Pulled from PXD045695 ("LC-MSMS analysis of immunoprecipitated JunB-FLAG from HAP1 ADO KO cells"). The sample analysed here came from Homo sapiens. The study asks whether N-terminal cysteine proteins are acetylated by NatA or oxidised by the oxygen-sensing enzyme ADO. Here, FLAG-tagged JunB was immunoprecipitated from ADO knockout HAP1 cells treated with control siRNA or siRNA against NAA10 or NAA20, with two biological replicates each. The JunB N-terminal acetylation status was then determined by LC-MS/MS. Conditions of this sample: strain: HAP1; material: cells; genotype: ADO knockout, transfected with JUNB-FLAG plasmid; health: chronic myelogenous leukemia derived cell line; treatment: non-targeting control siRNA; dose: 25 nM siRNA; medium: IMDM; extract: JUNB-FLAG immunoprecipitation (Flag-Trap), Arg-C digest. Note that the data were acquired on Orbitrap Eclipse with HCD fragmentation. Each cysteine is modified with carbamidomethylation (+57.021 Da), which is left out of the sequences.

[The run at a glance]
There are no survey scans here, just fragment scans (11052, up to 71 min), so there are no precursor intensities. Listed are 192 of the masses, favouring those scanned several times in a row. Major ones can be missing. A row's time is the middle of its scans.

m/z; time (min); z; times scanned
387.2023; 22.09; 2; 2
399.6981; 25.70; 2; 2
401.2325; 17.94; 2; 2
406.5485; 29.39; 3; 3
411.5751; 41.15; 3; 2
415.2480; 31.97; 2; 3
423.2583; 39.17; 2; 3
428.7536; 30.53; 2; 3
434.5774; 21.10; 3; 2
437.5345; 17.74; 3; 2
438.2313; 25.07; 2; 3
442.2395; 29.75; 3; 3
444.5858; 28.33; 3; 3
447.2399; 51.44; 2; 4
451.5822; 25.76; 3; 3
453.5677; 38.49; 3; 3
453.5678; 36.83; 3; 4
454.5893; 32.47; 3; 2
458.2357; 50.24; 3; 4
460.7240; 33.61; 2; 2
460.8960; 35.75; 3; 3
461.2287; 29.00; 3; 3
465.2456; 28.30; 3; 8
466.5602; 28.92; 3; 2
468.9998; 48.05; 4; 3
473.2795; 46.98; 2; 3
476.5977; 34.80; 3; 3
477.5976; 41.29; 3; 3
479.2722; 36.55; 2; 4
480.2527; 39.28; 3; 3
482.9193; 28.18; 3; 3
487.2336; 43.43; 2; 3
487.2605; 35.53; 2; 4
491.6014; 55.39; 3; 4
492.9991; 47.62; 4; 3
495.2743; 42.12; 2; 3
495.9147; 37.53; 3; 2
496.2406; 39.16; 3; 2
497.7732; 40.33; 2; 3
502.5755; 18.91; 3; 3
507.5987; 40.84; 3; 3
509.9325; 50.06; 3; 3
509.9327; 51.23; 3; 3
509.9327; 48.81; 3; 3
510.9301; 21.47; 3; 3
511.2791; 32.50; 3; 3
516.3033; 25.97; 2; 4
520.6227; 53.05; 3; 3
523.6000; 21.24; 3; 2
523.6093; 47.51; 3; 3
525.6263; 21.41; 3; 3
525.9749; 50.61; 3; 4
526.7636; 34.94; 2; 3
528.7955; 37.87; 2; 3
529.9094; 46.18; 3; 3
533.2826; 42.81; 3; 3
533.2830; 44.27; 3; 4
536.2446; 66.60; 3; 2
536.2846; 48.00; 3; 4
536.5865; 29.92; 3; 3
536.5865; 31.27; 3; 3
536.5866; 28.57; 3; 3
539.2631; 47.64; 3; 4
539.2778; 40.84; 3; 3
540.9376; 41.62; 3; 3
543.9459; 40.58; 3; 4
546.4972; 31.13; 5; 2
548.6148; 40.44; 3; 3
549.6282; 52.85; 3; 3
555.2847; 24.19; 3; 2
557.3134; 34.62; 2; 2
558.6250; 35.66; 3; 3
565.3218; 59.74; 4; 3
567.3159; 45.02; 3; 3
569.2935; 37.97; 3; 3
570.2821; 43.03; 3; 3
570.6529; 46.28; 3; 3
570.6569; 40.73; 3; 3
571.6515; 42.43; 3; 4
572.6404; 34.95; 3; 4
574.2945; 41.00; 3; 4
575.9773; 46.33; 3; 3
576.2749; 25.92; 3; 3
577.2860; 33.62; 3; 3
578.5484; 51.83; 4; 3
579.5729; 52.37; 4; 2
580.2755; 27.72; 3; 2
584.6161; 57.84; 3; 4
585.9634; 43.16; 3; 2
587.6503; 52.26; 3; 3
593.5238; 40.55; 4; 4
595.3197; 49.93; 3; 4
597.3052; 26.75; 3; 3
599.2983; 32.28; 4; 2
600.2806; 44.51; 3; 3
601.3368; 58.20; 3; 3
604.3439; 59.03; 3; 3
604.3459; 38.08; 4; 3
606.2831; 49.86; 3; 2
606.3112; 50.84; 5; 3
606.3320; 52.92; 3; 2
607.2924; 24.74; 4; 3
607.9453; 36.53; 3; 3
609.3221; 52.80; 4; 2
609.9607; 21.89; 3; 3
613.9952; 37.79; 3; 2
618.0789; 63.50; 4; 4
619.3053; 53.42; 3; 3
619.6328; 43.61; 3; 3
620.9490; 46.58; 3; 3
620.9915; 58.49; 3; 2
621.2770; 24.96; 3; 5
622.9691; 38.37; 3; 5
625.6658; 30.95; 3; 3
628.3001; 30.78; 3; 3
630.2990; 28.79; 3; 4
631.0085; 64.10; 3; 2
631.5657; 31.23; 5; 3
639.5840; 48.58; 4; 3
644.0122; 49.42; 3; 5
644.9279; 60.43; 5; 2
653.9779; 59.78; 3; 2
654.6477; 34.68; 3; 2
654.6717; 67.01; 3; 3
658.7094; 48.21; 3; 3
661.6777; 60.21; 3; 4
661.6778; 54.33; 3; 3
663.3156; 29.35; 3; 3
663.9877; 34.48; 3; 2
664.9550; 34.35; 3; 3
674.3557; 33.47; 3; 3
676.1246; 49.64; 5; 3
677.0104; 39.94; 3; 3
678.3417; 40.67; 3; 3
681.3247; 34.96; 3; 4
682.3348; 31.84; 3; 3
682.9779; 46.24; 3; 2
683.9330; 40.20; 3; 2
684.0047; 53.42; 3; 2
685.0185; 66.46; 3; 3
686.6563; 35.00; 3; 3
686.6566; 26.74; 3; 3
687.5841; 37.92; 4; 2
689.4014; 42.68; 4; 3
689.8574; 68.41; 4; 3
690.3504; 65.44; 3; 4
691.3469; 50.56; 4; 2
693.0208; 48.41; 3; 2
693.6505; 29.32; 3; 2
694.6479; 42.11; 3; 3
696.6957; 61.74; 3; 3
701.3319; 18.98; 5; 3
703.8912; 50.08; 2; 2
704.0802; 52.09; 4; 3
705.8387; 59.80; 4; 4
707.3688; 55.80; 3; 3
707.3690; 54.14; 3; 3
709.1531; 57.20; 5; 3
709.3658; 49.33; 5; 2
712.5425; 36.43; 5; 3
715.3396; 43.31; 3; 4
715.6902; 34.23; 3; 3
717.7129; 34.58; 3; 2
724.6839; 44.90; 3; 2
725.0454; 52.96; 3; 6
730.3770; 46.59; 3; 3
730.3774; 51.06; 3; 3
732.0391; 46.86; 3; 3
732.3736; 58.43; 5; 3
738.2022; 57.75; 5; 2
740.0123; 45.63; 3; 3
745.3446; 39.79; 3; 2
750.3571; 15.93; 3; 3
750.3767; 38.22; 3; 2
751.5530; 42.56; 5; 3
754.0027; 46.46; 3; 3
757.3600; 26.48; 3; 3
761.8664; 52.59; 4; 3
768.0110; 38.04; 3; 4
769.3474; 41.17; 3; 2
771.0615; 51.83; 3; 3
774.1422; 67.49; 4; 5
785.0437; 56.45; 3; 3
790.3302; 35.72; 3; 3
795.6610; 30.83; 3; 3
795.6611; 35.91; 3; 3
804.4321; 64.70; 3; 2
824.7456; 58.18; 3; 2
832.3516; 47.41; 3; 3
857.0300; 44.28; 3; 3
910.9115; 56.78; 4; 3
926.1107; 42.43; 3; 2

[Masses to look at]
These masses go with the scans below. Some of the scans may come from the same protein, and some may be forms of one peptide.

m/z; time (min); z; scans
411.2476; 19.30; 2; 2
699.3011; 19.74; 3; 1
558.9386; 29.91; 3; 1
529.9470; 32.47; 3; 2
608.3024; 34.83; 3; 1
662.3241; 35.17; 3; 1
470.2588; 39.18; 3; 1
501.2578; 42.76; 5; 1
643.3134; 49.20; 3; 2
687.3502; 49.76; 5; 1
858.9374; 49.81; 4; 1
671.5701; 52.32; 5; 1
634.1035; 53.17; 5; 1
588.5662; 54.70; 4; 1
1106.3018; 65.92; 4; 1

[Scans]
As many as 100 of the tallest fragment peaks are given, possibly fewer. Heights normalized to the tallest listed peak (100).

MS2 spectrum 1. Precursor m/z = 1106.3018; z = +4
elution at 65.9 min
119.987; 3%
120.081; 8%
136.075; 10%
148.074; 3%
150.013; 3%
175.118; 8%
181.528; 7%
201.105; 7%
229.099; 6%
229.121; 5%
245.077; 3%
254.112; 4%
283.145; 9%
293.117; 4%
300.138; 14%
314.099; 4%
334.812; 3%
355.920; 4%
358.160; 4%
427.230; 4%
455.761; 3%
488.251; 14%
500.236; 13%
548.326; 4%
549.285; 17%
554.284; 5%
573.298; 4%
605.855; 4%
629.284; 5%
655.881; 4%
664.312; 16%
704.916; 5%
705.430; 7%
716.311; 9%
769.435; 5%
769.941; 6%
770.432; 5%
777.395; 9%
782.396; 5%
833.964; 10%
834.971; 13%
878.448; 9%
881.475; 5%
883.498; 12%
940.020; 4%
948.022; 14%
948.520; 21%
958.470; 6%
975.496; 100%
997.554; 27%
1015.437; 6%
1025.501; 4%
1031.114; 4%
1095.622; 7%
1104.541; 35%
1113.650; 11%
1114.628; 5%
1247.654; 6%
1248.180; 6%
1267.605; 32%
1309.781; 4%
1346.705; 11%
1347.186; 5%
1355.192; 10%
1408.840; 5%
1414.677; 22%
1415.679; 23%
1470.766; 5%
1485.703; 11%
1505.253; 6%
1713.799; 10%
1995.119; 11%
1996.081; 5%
Fragment matches: {"imm. F": 120.08, "imm. Y": 136.08, "y1": 175.12, "internal VE": 229.12, "internal DE": 245.08, "internal YE": 293.12, "internal PMA": 300.14, "internal VEE": 358.16, "y8^2": 488.25, "internal PSSLD": 500.24, "b10-H2O^2": 548.33, "y4": 549.29, "internal PVVEE": 554.28, "b11^2": 605.86, "internal PSSLDE": 629.28, "y5": 664.31, "b13^2": 704.92, "b14^2": 769.44, "b14^2+i": 769.94, "y6": 777.40, "b15^2": 833.96, "y7": 878.45, "b16^2": 883.50, "b17^2": 948.02, "b17^2+i": 948.52, "y8-NH3": 958.47, "y8": 975.50, "b18^2": 997.55, "b10-H2O": 1095.62, "y9": 1104.54, "b10": 1113.65, "y10": 1267.61, "b12": 1309.78, "b25-NH3^2": 1346.71, "b25^2": 1355.19, "b13": 1408.84, "y11": 1414.68, "y11+i": 1415.68, "y12": 1485.70, "y14": 1713.80}
Best hit: KPRPVSLFSTPVVEEVEVPSSLDESPMAFYEPTLDCTLR [0.99]
Source protein: General transcription factor 3C polypeptide 1 (GTF3C1, Q12789)

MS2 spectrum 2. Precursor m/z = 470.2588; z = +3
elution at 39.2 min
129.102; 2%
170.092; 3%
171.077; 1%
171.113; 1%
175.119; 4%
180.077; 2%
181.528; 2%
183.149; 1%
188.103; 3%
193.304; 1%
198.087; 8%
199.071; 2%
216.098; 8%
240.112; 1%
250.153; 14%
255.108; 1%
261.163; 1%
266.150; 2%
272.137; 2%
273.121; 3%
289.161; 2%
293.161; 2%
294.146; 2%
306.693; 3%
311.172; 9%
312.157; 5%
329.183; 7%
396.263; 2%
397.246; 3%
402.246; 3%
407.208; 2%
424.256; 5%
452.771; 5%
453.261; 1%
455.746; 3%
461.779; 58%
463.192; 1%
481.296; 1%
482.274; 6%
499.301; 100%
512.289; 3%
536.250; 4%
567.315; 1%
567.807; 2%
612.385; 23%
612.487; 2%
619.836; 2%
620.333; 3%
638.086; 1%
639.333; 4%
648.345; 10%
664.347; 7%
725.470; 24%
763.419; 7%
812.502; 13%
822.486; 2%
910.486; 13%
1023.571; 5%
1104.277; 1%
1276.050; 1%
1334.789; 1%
Fragment matches: {"b2": 171.11, "y1": 175.12, "y3": 407.21, "y7^2": 455.75, "y8^2": 512.29, "y4": 536.25, "b10^2": 567.32, "y9-NH3^2": 567.81, "y10^2": 619.84, "y10^2+i": 620.33, "y11-H2O^2": 639.33, "y11^2": 648.35, "y5": 664.35, "y6": 763.42, "y7": 910.49, "y8": 1023.57}
Best hit: LGSQIFVKEMTR [0.99]
Source protein: Tight junction protein 2 (TJP2, Q9UDY2)
Probable co-eluting peptide: QSLLPINR (2+), giving b2 216.10, y2 289.16, b3 329.18, y3 402.25, y4 499.30, y5 612.39, y6 725.47, y7 812.50

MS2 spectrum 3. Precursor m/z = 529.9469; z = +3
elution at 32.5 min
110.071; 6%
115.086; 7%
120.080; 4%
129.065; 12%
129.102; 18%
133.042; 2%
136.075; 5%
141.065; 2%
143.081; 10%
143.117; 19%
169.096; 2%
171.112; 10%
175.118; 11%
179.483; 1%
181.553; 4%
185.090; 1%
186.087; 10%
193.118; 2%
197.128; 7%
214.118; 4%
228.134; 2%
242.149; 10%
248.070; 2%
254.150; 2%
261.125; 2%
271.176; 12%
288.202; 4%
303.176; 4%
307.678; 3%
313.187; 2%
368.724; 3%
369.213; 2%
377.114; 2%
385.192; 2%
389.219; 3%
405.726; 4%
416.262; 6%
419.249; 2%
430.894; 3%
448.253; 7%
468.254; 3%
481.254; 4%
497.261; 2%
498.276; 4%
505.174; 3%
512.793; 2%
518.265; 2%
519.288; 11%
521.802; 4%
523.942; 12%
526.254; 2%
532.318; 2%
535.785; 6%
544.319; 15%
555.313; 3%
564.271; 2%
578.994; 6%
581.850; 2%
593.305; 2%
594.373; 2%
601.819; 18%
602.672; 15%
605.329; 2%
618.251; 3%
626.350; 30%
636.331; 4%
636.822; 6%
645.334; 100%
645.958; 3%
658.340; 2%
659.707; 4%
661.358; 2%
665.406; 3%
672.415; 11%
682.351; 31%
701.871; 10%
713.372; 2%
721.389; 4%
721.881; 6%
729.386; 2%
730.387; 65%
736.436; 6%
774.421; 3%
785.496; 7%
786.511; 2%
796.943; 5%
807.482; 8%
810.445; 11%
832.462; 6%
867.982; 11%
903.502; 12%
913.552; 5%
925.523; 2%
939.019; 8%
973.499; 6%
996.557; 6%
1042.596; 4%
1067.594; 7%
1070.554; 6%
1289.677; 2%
Fragment matches: {"b2": 129.07, "imm. C(cam)": 133.04, "internal GL-CO": 143.12, "internal GL": 171.11, "y1": 175.12, "b3": 186.09, "internal QL": 242.15, "internal SC": 248.07, "y2": 303.18, "internal SCE": 377.11, "y3": 416.26, "y11^3": 468.25, "y8-H2O^2": 512.79, "y8^2": 521.80, "prec-H2O^3": 523.94, "y4": 544.32, "y9-NH3^2": 593.31, "y9^2": 601.82, "y10-H2O^2": 636.33, "y10-NH3^2": 636.82, "y10^2": 645.33, "y5": 672.42, "y11^2": 701.87, "y12^2": 730.39, "y6": 785.50, "y7": 913.55, "y8": 1042.60}
Best hit: GAGLSCEQLKQLQR [0.99]
Source protein: tRNA (cytosine(72)-C(5))-methyltransferase NSUN6 (NSUN6, Q8TEA1)

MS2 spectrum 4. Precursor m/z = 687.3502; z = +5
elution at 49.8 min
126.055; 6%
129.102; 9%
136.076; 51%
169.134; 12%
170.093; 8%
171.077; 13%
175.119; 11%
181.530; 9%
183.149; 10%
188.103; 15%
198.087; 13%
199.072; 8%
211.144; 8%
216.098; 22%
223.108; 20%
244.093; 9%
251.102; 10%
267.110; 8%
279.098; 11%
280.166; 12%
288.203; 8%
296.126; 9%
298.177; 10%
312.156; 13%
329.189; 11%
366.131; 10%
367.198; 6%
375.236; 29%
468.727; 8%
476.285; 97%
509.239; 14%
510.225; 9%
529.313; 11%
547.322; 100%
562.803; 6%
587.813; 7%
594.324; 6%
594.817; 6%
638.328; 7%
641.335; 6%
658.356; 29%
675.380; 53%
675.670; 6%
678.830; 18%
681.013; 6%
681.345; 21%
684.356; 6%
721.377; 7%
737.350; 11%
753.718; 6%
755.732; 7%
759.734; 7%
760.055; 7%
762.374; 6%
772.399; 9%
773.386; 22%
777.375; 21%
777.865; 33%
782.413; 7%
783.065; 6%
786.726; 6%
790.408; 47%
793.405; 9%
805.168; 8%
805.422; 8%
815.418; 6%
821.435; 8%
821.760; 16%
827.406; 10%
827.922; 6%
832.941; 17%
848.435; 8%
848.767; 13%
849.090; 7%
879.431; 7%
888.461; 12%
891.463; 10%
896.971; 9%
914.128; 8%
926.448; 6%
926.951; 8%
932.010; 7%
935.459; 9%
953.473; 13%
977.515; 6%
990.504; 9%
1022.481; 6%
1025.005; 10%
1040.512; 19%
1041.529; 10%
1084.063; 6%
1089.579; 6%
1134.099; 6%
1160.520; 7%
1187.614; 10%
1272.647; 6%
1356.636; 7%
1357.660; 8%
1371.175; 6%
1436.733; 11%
Fragment matches: {"imm. Y": 136.08, "y1": 175.12, "internal PL-CO": 183.15, "a2": 188.10, "b2-H2O": 198.09, "b2-NH3": 199.07, "internal PL": 211.14, "b2": 216.10, "internal SY-CO": 223.11, "internal DQ": 244.09, "internal SY": 251.10, "internal YD": 279.10, "internal PSL-H2O": 280.17, "y2": 288.20, "b3-NH3": 296.13, "internal PSL": 298.18, "internal PVD": 312.16, "y6-H2O^2": 329.19, "internal SYD": 366.13, "y3": 375.24, "y8-NH3^2": 468.73, "y4": 476.29, "b5-H2O": 509.24, "b5-NH3": 510.23, "y5-H2O": 529.31, "y5": 547.32, "b12-H2O^2": 638.33, "y6-NH3": 658.36, "y6": 675.38, "b7-H2O": 737.35, "y7-H2O": 772.40, "y7-NH3": 773.39, "b14-H2O^2": 777.38, "b14-NH3^2": 777.87, "y7": 790.41, "b17-NH3^2": 926.45, "b17-NH3^2+i": 926.95, "y8-H2O": 935.46, "y8": 953.47, "b18-NH3^2": 990.50, "y9-H2O": 1022.48, "y9": 1040.51, "b25-NH3^2": 1371.18, "y13": 1436.73}
Best hit: QSPVDIDTHTAKYDPSLKPLSVSYDQATSLR [0.90]
Source protein: Carbonic anhydrase 2 (CA2, P00918)

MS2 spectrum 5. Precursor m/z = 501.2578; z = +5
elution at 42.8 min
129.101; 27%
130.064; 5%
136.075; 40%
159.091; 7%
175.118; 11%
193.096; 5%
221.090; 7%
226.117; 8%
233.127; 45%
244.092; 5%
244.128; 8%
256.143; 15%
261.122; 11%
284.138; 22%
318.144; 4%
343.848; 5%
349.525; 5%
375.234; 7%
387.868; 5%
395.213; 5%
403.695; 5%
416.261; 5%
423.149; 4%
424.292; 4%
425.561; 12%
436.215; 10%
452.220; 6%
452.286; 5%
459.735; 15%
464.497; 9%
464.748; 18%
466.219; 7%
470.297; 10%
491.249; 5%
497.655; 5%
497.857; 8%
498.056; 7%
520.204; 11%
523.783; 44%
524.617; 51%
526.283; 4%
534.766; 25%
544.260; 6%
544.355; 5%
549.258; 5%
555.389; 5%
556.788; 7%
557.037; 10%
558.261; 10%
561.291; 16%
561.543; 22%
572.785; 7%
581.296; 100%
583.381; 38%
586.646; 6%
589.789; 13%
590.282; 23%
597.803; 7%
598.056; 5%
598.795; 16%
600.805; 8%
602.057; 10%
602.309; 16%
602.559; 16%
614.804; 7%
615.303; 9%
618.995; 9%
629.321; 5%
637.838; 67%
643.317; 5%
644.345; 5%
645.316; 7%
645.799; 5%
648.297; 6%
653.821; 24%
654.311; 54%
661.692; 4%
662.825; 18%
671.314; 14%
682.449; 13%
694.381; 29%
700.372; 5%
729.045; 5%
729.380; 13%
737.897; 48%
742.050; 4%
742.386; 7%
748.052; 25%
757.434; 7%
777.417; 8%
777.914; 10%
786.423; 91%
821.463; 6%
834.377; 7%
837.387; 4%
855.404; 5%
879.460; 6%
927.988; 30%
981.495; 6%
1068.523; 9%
Fragment matches: none made
Best hit: none found

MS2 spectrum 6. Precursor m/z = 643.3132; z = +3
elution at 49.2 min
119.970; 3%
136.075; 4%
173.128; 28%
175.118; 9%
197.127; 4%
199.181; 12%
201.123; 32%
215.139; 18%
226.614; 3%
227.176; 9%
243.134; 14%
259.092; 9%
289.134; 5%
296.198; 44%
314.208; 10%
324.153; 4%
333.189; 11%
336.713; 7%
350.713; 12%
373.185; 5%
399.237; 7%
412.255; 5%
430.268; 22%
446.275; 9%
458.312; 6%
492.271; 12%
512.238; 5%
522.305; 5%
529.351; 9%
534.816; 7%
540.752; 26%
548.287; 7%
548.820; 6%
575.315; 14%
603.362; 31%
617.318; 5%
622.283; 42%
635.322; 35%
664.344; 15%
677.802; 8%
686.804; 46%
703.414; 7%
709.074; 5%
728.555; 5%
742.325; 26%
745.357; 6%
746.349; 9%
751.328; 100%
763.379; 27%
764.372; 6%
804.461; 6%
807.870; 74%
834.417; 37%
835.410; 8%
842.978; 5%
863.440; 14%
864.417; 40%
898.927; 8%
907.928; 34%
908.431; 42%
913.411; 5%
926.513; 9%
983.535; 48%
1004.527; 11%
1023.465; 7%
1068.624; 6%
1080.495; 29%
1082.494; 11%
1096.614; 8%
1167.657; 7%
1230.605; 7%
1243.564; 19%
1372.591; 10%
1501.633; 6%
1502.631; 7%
Fragment matches: {"imm. Y": 136.08, "a2": 173.13, "y1": 175.12, "internal LL-CO": 199.18, "b2": 201.12, "internal LE-CO": 215.14, "internal LL": 227.18, "internal LE": 243.13, "internal EE": 259.09, "internal CK": 289.13, "b3-H2O": 296.20, "b3": 314.21, "y3": 333.19, "y4": 446.28, "y8^2": 512.24, "y9^2": 540.75, "y5": 575.32, "y10^2": 622.28, "y11-H2O^2": 677.80, "y11^2": 686.80, "y6": 703.41, "y12-H2O^2": 742.33, "y12^2": 751.33, "y13^2": 807.87, "y7": 863.44, "y14^2": 864.42, "y15-H2O^2": 898.93, "y15^2": 907.93, "y15^2+i": 908.43, "y8": 1023.47, "y9": 1080.50, "y10": 1243.56, "y11": 1372.59, "y12": 1501.63, "y12+i": 1502.63}
Best hit: LSLLEEYGCCKELASR [0.99]
Source protein: Serine/threonine-protein kinase PLK1 (PLK1, P53350)
Probable co-eluting peptide: VFRSIPPEGLAQSELMR (3+), giving y4 548.29, b5 603.36, y5 635.32, y6 763.38, y7 834.42, b8 926.51, b9 983.54, y9 1004.53, b10 1096.61, b11 1167.66

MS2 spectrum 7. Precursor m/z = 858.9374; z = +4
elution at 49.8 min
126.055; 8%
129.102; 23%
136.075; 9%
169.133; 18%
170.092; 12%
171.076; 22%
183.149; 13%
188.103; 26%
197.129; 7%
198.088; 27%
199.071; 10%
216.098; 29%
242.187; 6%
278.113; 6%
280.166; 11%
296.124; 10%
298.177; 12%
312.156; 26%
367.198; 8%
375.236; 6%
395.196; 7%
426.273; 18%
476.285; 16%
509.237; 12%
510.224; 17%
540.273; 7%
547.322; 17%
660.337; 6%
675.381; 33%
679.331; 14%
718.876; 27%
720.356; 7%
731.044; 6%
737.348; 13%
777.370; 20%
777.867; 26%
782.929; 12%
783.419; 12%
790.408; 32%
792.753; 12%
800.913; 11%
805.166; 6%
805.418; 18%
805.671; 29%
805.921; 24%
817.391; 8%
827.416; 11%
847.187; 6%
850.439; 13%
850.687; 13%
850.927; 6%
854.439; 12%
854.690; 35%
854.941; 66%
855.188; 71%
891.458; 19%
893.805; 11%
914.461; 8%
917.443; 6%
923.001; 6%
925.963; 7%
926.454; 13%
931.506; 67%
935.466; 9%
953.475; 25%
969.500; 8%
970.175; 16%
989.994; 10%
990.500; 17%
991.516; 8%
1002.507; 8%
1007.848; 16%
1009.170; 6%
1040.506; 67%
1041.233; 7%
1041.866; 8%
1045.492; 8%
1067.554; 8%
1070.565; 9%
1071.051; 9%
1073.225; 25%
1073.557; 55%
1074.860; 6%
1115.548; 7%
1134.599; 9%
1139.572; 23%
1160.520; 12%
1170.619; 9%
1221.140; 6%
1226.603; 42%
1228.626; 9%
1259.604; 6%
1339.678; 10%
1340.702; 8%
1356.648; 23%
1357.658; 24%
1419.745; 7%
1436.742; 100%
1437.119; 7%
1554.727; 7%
The same neutral mass as scan 4, in a different charge state and at about the same time. The peaks in common include that scan's y3, y4, y5, y6, y7, y8, y9 and y13.
Fragment matches: {"imm. Y": 136.08, "internal PV-CO": 169.13, "a2": 188.10, "internal PV": 197.13, "b2-H2O": 198.09, "b2-NH3": 199.07, "b2": 216.10, "internal LK": 242.19, "internal PSL-H2O": 280.17, "b3-NH3": 296.12, "internal PSL": 298.18, "internal PVD": 312.16, "y3": 375.24, "b4-NH3": 395.20, "internal PSLK": 426.27, "y4": 476.29, "b5-H2O": 509.24, "b5-NH3": 510.22, "y5": 547.32, "y6": 675.38, "y13^2": 718.88, "b7-H2O": 737.35, "b14-H2O^2": 777.37, "b14-NH3^2": 777.87, "y14^2": 782.93, "y7": 790.41, "y29^4": 805.17, "y29^4+i": 805.42, "y29^4+2i": 805.67, "y29^4+3i": 805.92, "prec-H2O^4": 854.44, "prec-NH3^4": 854.69, "prec-NH3^4+i": 854.94, "prec-NH3^4+2i": 855.19, "y17-NH3^2": 923.00, "b17-H2O^2": 925.96, "b17-NH3^2": 926.45, "y17^2": 931.51, "y8-H2O": 935.47, "y8": 953.48, "y26^3": 969.50, "b18-H2O^2": 989.99, "b18-NH3^2": 990.50, "y27^3": 1007.85, "y9": 1040.51, "y19^2": 1070.57, "y29^3": 1073.23, "y29^3+i": 1073.56, "y20^2": 1134.60, "y10": 1139.57, "y11": 1226.60, "y12": 1339.68, "y13": 1436.74, "b14-NH3": 1554.73}
Best hit: QSPVDIDTHTAKYDPSLKPLSVSYDQATSLR [0.99]
Source protein: Carbonic anhydrase 2 (CA2, P00918)

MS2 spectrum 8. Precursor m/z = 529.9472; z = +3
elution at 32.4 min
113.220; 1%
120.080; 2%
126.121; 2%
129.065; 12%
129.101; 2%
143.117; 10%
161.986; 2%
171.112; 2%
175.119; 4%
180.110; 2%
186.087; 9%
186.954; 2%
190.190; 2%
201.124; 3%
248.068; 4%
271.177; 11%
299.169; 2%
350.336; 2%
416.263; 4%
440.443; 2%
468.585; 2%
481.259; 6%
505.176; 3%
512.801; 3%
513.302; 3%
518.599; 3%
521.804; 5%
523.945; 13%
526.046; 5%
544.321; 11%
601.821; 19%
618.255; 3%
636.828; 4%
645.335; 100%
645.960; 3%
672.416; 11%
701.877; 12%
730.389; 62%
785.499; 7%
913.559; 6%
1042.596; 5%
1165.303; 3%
The same precursor as scan 3 and at about the same time. Recurring here: that scan's y6, y7, y8, y8^2, y9^2, y10^2, y11^2 and y12^2.
Fragment matches: {"b2": 129.07, "internal GL-CO": 143.12, "internal GL": 171.11, "y1": 175.12, "b3": 186.09, "internal LS": 201.12, "internal SC": 248.07, "a4": 271.18, "b4": 299.17, "y3": 416.26, "y8-H2O^2": 512.80, "y8-H2O^2+i": 513.30, "y8^2": 521.80, "prec-H2O^3": 523.95, "y4": 544.32, "y9^2": 601.82, "y10-NH3^2": 636.83, "y10^2": 645.34, "y5": 672.42, "y11^2": 701.88, "y12^2": 730.39, "y6": 785.50, "y7": 913.56, "y8": 1042.60}
Best hit: GAGLSCEQLKQLQR [0.99]
Source protein: tRNA (cytosine(72)-C(5))-methyltransferase NSUN6 (NSUN6, Q8TEA1)

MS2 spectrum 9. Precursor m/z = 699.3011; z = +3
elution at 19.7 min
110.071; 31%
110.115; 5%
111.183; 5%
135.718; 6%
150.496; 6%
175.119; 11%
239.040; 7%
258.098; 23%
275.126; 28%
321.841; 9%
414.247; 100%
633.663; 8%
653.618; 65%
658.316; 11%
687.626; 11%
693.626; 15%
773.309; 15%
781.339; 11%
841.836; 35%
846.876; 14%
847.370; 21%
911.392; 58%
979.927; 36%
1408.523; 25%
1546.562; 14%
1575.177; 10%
Fragment matches: {"imm. H": 110.07, "y1": 175.12, "b2": 275.13, "y4": 414.25, "y16^3": 653.62, "y6": 658.32, "prec-NH3^3": 693.63, "y13^2": 781.34, "b13^2": 841.84, "y14^2": 846.88, "y15^2": 911.39, "y16^2": 979.93}
Best hit: HHEMPREYNEDEDPAAR [0.90]
Source protein: Protein Red (IK, Q13123)

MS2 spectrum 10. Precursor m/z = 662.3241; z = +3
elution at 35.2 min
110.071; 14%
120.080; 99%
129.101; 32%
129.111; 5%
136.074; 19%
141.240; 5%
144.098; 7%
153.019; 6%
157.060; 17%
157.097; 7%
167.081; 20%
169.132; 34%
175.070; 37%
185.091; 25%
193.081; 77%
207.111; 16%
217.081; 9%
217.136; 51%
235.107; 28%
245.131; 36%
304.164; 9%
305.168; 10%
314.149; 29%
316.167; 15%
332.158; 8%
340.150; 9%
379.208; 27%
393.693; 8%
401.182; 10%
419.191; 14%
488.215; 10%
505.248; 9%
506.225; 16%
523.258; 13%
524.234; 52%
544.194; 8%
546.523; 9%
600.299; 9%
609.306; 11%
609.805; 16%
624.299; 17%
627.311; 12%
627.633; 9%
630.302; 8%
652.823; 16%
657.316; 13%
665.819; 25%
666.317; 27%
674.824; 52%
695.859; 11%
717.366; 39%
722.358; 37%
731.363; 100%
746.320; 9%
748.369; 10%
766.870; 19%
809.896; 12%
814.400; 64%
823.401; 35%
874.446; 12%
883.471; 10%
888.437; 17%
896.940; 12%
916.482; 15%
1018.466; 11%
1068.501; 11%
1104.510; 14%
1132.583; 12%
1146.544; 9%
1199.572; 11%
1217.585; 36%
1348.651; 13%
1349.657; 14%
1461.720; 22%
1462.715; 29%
Fragment matches: {"imm. F": 120.08, "internal PS-CO": 157.10, "internal PS-H2O": 167.08, "y2-H2O": 175.07, "internal PS": 185.09, "y2": 193.08, "internal SF-CO": 207.11, "internal SE": 217.08, "a2": 217.14, "internal SF": 235.11, "b2": 245.13, "internal PSF-H2O": 314.15, "b3": 316.17, "internal PSF": 332.16, "y3": 340.15, "internal PSFS": 419.19, "y5-H2O": 506.23, "y5": 524.23, "b11^2": 624.30, "b12-H2O^2": 665.82, "b12-NH3^2": 666.32, "b12^2": 674.82, "b13-H2O^2": 722.36, "b13^2": 731.36, "b15-H2O^2": 814.40, "b15^2": 823.40, "b16-NH3^2": 888.44, "b16^2": 896.94, "b8": 916.48, "b12": 1348.65, "b12+i": 1349.66, "b13": 1461.72, "b13+i": 1462.72}
Best hit: LMAKKQSESEDTLPSFSS [0.99]
Source protein: Pleckstrin homology domain-containing family A member 3 (PLEKHA3, Q9HB20)

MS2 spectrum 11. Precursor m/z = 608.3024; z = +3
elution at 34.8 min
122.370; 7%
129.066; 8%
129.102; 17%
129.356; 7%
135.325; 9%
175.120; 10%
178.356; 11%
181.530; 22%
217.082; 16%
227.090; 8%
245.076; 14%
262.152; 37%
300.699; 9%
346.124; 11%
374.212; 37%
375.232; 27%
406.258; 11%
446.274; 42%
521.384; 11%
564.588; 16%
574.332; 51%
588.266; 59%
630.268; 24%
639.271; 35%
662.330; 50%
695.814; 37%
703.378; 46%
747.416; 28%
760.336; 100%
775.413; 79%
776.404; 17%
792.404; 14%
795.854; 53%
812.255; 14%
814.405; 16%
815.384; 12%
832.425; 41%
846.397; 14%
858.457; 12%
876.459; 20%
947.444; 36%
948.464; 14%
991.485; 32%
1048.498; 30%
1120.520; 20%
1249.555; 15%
Fragment matches: {"y1": 175.12, "internal TD": 217.08, "internal DE": 245.08, "y2": 262.15, "internal TDE": 346.12, "y3": 375.23, "y4": 446.27, "y5": 574.33, "b6": 662.33, "y6": 703.38, "a7": 747.42, "b7": 775.41, "y7-H2O": 814.41, "y7-NH3": 815.38, "y7": 832.43, "b8-H2O": 858.46, "b8": 876.46, "y8": 947.44, "b9": 991.49, "y9": 1048.50, "b10": 1120.52, "b11": 1249.56}
Best hit: AFRETGITDEEQAISR [0.99]
Source protein: Ubiquitin carboxyl-terminal hydrolase 25 (USP25, Q9UHP3)

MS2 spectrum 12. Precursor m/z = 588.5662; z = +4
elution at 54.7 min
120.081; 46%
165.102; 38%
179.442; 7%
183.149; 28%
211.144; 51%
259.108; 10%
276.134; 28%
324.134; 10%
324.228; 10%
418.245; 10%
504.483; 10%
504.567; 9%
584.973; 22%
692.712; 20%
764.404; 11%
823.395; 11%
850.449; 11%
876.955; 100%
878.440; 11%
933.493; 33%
Fragment matches: {"imm. F": 120.08, "internal PL-CO": 183.15, "internal PL": 211.14, "b2-NH3": 259.11, "b2": 276.13, "internal PLL": 324.23, "y4": 418.25, "y16^3": 584.97, "y19^3": 692.71, "y8": 850.45, "y16^2": 876.96, "y17^2": 933.49}
Best hit: FQPLLPETMTKSKDGFLGVSR [0.90]
Source protein: Selenoprotein N (SELENON, Q9NZV5)

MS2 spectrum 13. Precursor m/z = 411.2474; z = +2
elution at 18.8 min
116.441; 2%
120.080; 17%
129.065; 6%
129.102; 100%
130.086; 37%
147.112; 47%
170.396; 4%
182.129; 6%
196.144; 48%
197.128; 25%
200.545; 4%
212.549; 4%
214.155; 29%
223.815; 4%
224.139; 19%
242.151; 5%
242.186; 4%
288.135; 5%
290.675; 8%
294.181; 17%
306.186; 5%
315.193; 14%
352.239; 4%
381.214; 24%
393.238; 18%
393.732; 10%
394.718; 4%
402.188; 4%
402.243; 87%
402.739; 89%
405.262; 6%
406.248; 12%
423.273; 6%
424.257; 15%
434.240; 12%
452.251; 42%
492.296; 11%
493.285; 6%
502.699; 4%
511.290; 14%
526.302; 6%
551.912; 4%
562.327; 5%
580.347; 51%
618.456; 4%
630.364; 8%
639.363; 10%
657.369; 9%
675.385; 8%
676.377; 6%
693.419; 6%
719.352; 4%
Fragment matches: {"imm. F": 120.08, "y1-H2O": 129.10, "y1-NH3": 130.09, "y1": 147.11, "a2": 214.16, "b2-H2O": 224.14, "b2": 242.15, "internal IK": 242.19, "y5^2": 290.68, "y2": 294.18, "b3-H2O": 352.24, "y3": 381.21, "prec-H2O^2": 402.24, "prec-NH3^2": 402.74, "b4-H2O": 423.27, "b4-NH3": 424.26, "y4-H2O": 434.24, "y4": 452.25, "b5-NH3": 511.29, "y5-H2O": 562.33, "y5": 580.35, "b6-H2O": 657.37, "b6": 675.39}
Best hit: QIKASFK [0.99]
Source protein: Carbonic anhydrase 2 (CA2, P00918)

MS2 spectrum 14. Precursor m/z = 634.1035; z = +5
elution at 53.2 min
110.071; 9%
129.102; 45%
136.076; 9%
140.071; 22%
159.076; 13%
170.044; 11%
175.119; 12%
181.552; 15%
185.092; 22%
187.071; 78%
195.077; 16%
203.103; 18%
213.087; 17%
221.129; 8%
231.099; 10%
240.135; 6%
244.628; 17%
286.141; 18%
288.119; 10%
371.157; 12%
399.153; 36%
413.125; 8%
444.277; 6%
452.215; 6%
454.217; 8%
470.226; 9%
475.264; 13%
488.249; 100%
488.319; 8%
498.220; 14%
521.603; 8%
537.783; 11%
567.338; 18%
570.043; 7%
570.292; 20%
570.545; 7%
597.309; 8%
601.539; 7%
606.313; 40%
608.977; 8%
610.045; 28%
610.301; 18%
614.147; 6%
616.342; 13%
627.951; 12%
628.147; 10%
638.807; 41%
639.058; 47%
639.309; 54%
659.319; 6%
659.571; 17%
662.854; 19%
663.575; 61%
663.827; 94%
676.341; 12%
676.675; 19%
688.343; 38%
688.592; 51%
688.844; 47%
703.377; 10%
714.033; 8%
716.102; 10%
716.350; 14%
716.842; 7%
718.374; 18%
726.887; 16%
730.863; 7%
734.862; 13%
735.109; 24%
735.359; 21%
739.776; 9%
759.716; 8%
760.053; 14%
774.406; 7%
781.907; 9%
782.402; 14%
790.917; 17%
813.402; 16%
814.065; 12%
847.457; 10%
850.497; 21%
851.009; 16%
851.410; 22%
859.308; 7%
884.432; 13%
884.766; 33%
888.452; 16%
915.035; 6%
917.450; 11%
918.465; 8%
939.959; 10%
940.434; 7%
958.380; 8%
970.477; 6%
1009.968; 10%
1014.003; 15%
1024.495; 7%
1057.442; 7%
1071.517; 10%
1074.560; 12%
Fragment matches: {"imm. H": 110.07, "y1": 175.12, "a2": 203.10, "b2-H2O": 213.09, "b2": 231.10, "y4^2": 244.63, "internal GEV": 286.14, "b3": 288.12, "b4-H2O": 399.15, "internal DCH": 413.13, "y4": 488.25, "b5-H2O": 498.22, "y10^2": 537.78, "y11-H2O^2": 597.31, "y11^2": 606.31, "y16^3": 608.98, "y5": 616.34, "y12^2": 662.85, "y18^3": 676.34, "y18^3+i": 676.68, "y6": 703.38, "y19^3": 714.03, "y13-NH3^2": 718.37, "y13^2": 726.89, "y20^3": 759.72, "y20^3+i": 760.05, "y7": 774.41, "y14-H2O^2": 781.91, "y14-NH3^2": 782.40, "y14^2": 790.92, "y15^2": 847.46, "y22^3": 851.41, "y23^3": 884.43, "y23^3+i": 884.77, "y8": 888.45, "y24^3": 917.45, "y17^2": 970.48, "y18^2": 1014.00, "y10": 1074.56}
Best hit: ETGEVVDCHLSDMLQQLHSVNASKPSER [0.99]
Source protein: Serine/threonine-protein kinase PLK1 (PLK1, P53350)

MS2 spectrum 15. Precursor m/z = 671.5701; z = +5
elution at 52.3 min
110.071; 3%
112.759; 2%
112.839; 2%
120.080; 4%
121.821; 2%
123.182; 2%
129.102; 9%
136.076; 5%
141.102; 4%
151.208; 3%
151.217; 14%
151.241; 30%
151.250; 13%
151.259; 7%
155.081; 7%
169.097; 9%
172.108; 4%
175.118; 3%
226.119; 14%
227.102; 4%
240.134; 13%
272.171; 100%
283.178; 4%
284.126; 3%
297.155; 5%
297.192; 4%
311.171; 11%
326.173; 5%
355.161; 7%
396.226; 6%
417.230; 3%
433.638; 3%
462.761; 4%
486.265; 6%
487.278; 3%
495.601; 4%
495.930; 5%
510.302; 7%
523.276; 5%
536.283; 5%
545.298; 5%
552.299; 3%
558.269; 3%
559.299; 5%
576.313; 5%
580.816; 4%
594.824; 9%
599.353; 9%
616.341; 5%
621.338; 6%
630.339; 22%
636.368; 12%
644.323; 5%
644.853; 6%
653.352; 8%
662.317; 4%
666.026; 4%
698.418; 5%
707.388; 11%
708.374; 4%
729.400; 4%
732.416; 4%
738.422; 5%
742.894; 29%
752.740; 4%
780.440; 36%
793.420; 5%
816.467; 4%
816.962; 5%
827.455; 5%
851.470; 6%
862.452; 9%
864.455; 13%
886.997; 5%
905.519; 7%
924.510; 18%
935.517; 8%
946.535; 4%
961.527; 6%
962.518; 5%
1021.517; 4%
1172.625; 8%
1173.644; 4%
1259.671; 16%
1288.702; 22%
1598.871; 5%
Fragment matches: {"a2": 141.10, "internal PG": 155.08, "b2": 169.10, "y1": 175.12, "internal APG": 226.12, "internal PE": 227.10, "b3": 240.13, "y2": 272.17, "internal PGK": 283.18, "internal AAPG": 297.16, "internal PAK": 297.19, "internal GVPG": 311.17, "internal PEV": 326.17, "b4": 355.16, "internal PGVAA": 396.23, "y8^2": 462.76, "y4": 486.27, "y9-H2O^2": 510.30, "b13^2": 559.30, "b14^2": 594.82, "y5": 599.35, "b15-H2O^2": 621.34, "b15^2": 630.34, "internal PPAKEI": 636.37, "internal PEVLVD": 653.35, "y6": 698.42, "b8": 708.37, "b18^2": 742.89, "y14^2": 780.44, "y7": 827.46, "y16^2": 851.47, "b21^2": 862.45, "b10": 864.46, "y17^2": 887.00, "y8": 924.51, "y18^2": 935.52, "y19-NH3^2": 962.52, "b15": 1259.67}
Best hit: APADPGKAGVPGVAAPGAPAAAPPAKEIPEVLVDPR [0.99]
Source protein: Serine/threonine-protein kinase PLK1 (PLK1, P53350)

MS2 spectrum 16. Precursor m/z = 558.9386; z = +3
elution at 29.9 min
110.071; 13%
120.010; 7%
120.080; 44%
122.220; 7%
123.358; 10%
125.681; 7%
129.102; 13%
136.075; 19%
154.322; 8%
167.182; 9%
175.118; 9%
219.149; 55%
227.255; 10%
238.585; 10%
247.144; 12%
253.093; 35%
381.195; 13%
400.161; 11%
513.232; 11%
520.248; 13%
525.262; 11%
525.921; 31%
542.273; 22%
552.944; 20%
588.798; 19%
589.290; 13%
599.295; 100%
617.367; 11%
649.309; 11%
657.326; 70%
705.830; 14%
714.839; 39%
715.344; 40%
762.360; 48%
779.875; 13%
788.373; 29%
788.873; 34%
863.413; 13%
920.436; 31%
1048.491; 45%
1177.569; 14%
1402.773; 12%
Fragment matches: {"imm. H": 110.07, "imm. F": 120.08, "imm. Y": 136.08, "y1": 175.12, "a2": 219.15, "b2": 247.14, "internal DH": 253.09, "internal FDH": 400.16, "y13^3": 525.92, "y4": 542.27, "prec-H2O^3": 552.94, "y10^2": 588.80, "y5": 599.30, "y11^2": 657.33, "y12-H2O^2": 705.83, "y12^2": 714.84, "y12^2+i": 715.34, "y6": 762.36, "y13^2": 788.37, "y13^2+i": 788.87, "y7": 863.41, "y8": 920.44, "y9": 1048.49}
Best hit: VFDHKQGTYGGYFR [0.99]
Source protein: Eukaryotic translation initiation factor 3 subunit C-like protein (EIF3CL, B5ME19) (or a close relative)

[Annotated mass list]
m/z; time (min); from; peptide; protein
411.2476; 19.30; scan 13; QIKASFK; CA2
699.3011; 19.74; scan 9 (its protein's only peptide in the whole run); HHEMPREYNEDEDPAAR; IK (rests on one peptide)
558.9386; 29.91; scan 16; VFDHKQGTYGGYFR; EIF3CL (or a close relative)
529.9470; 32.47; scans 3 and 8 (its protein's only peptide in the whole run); GAGLSCEQLKQLQR; NSUN6 (rests on one peptide)
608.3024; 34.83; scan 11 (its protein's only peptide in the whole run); AFRETGITDEEQAISR; USP25 (rests on one peptide)
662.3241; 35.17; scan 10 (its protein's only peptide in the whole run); LMAKKQSESEDTLPSFSS; PLEKHA3 (rests on one peptide)
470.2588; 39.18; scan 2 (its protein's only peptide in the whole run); LGSQIFVKEMTR; TJP2 (rests on one peptide)
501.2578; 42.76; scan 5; no label; -
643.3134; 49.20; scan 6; LSLLEEYGCCKELASR; PLK1
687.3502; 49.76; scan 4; QSPVDIDTHTAKYDPSLKPLSVSYDQATSLR; CA2
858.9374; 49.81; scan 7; QSPVDIDTHTAKYDPSLKPLSVSYDQATSLR; CA2
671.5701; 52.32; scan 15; APADPGKAGVPGVAAPGAPAAAPPAKEIPEVLVDPR; PLK1
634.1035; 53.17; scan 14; ETGEVVDCHLSDMLQQLHSVNASKPSER; PLK1
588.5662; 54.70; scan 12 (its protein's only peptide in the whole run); FQPLLPETMTKSKDGFLGVSR; SELENON (rests on one peptide)
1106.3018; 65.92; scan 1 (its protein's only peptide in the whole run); KPRPVSLFSTPVVEEVEVPSSLDESPMAFYEPTLDCTLR; GTF3C1 (rests on one peptide)

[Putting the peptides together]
- Scans 4, 7 and 13: 2 peptides of Carbonic anhydrase 2 (CA2, P00918). These scans cover residues 28-58 and 254-260 of its 260 residues.
- Scans 6, 14 and 15: 3 peptides of Serine/threonine-protein kinase PLK1 (PLK1, P53350). These scans cover residues 13-48, 365-392 and 564-579 of its 603 residues.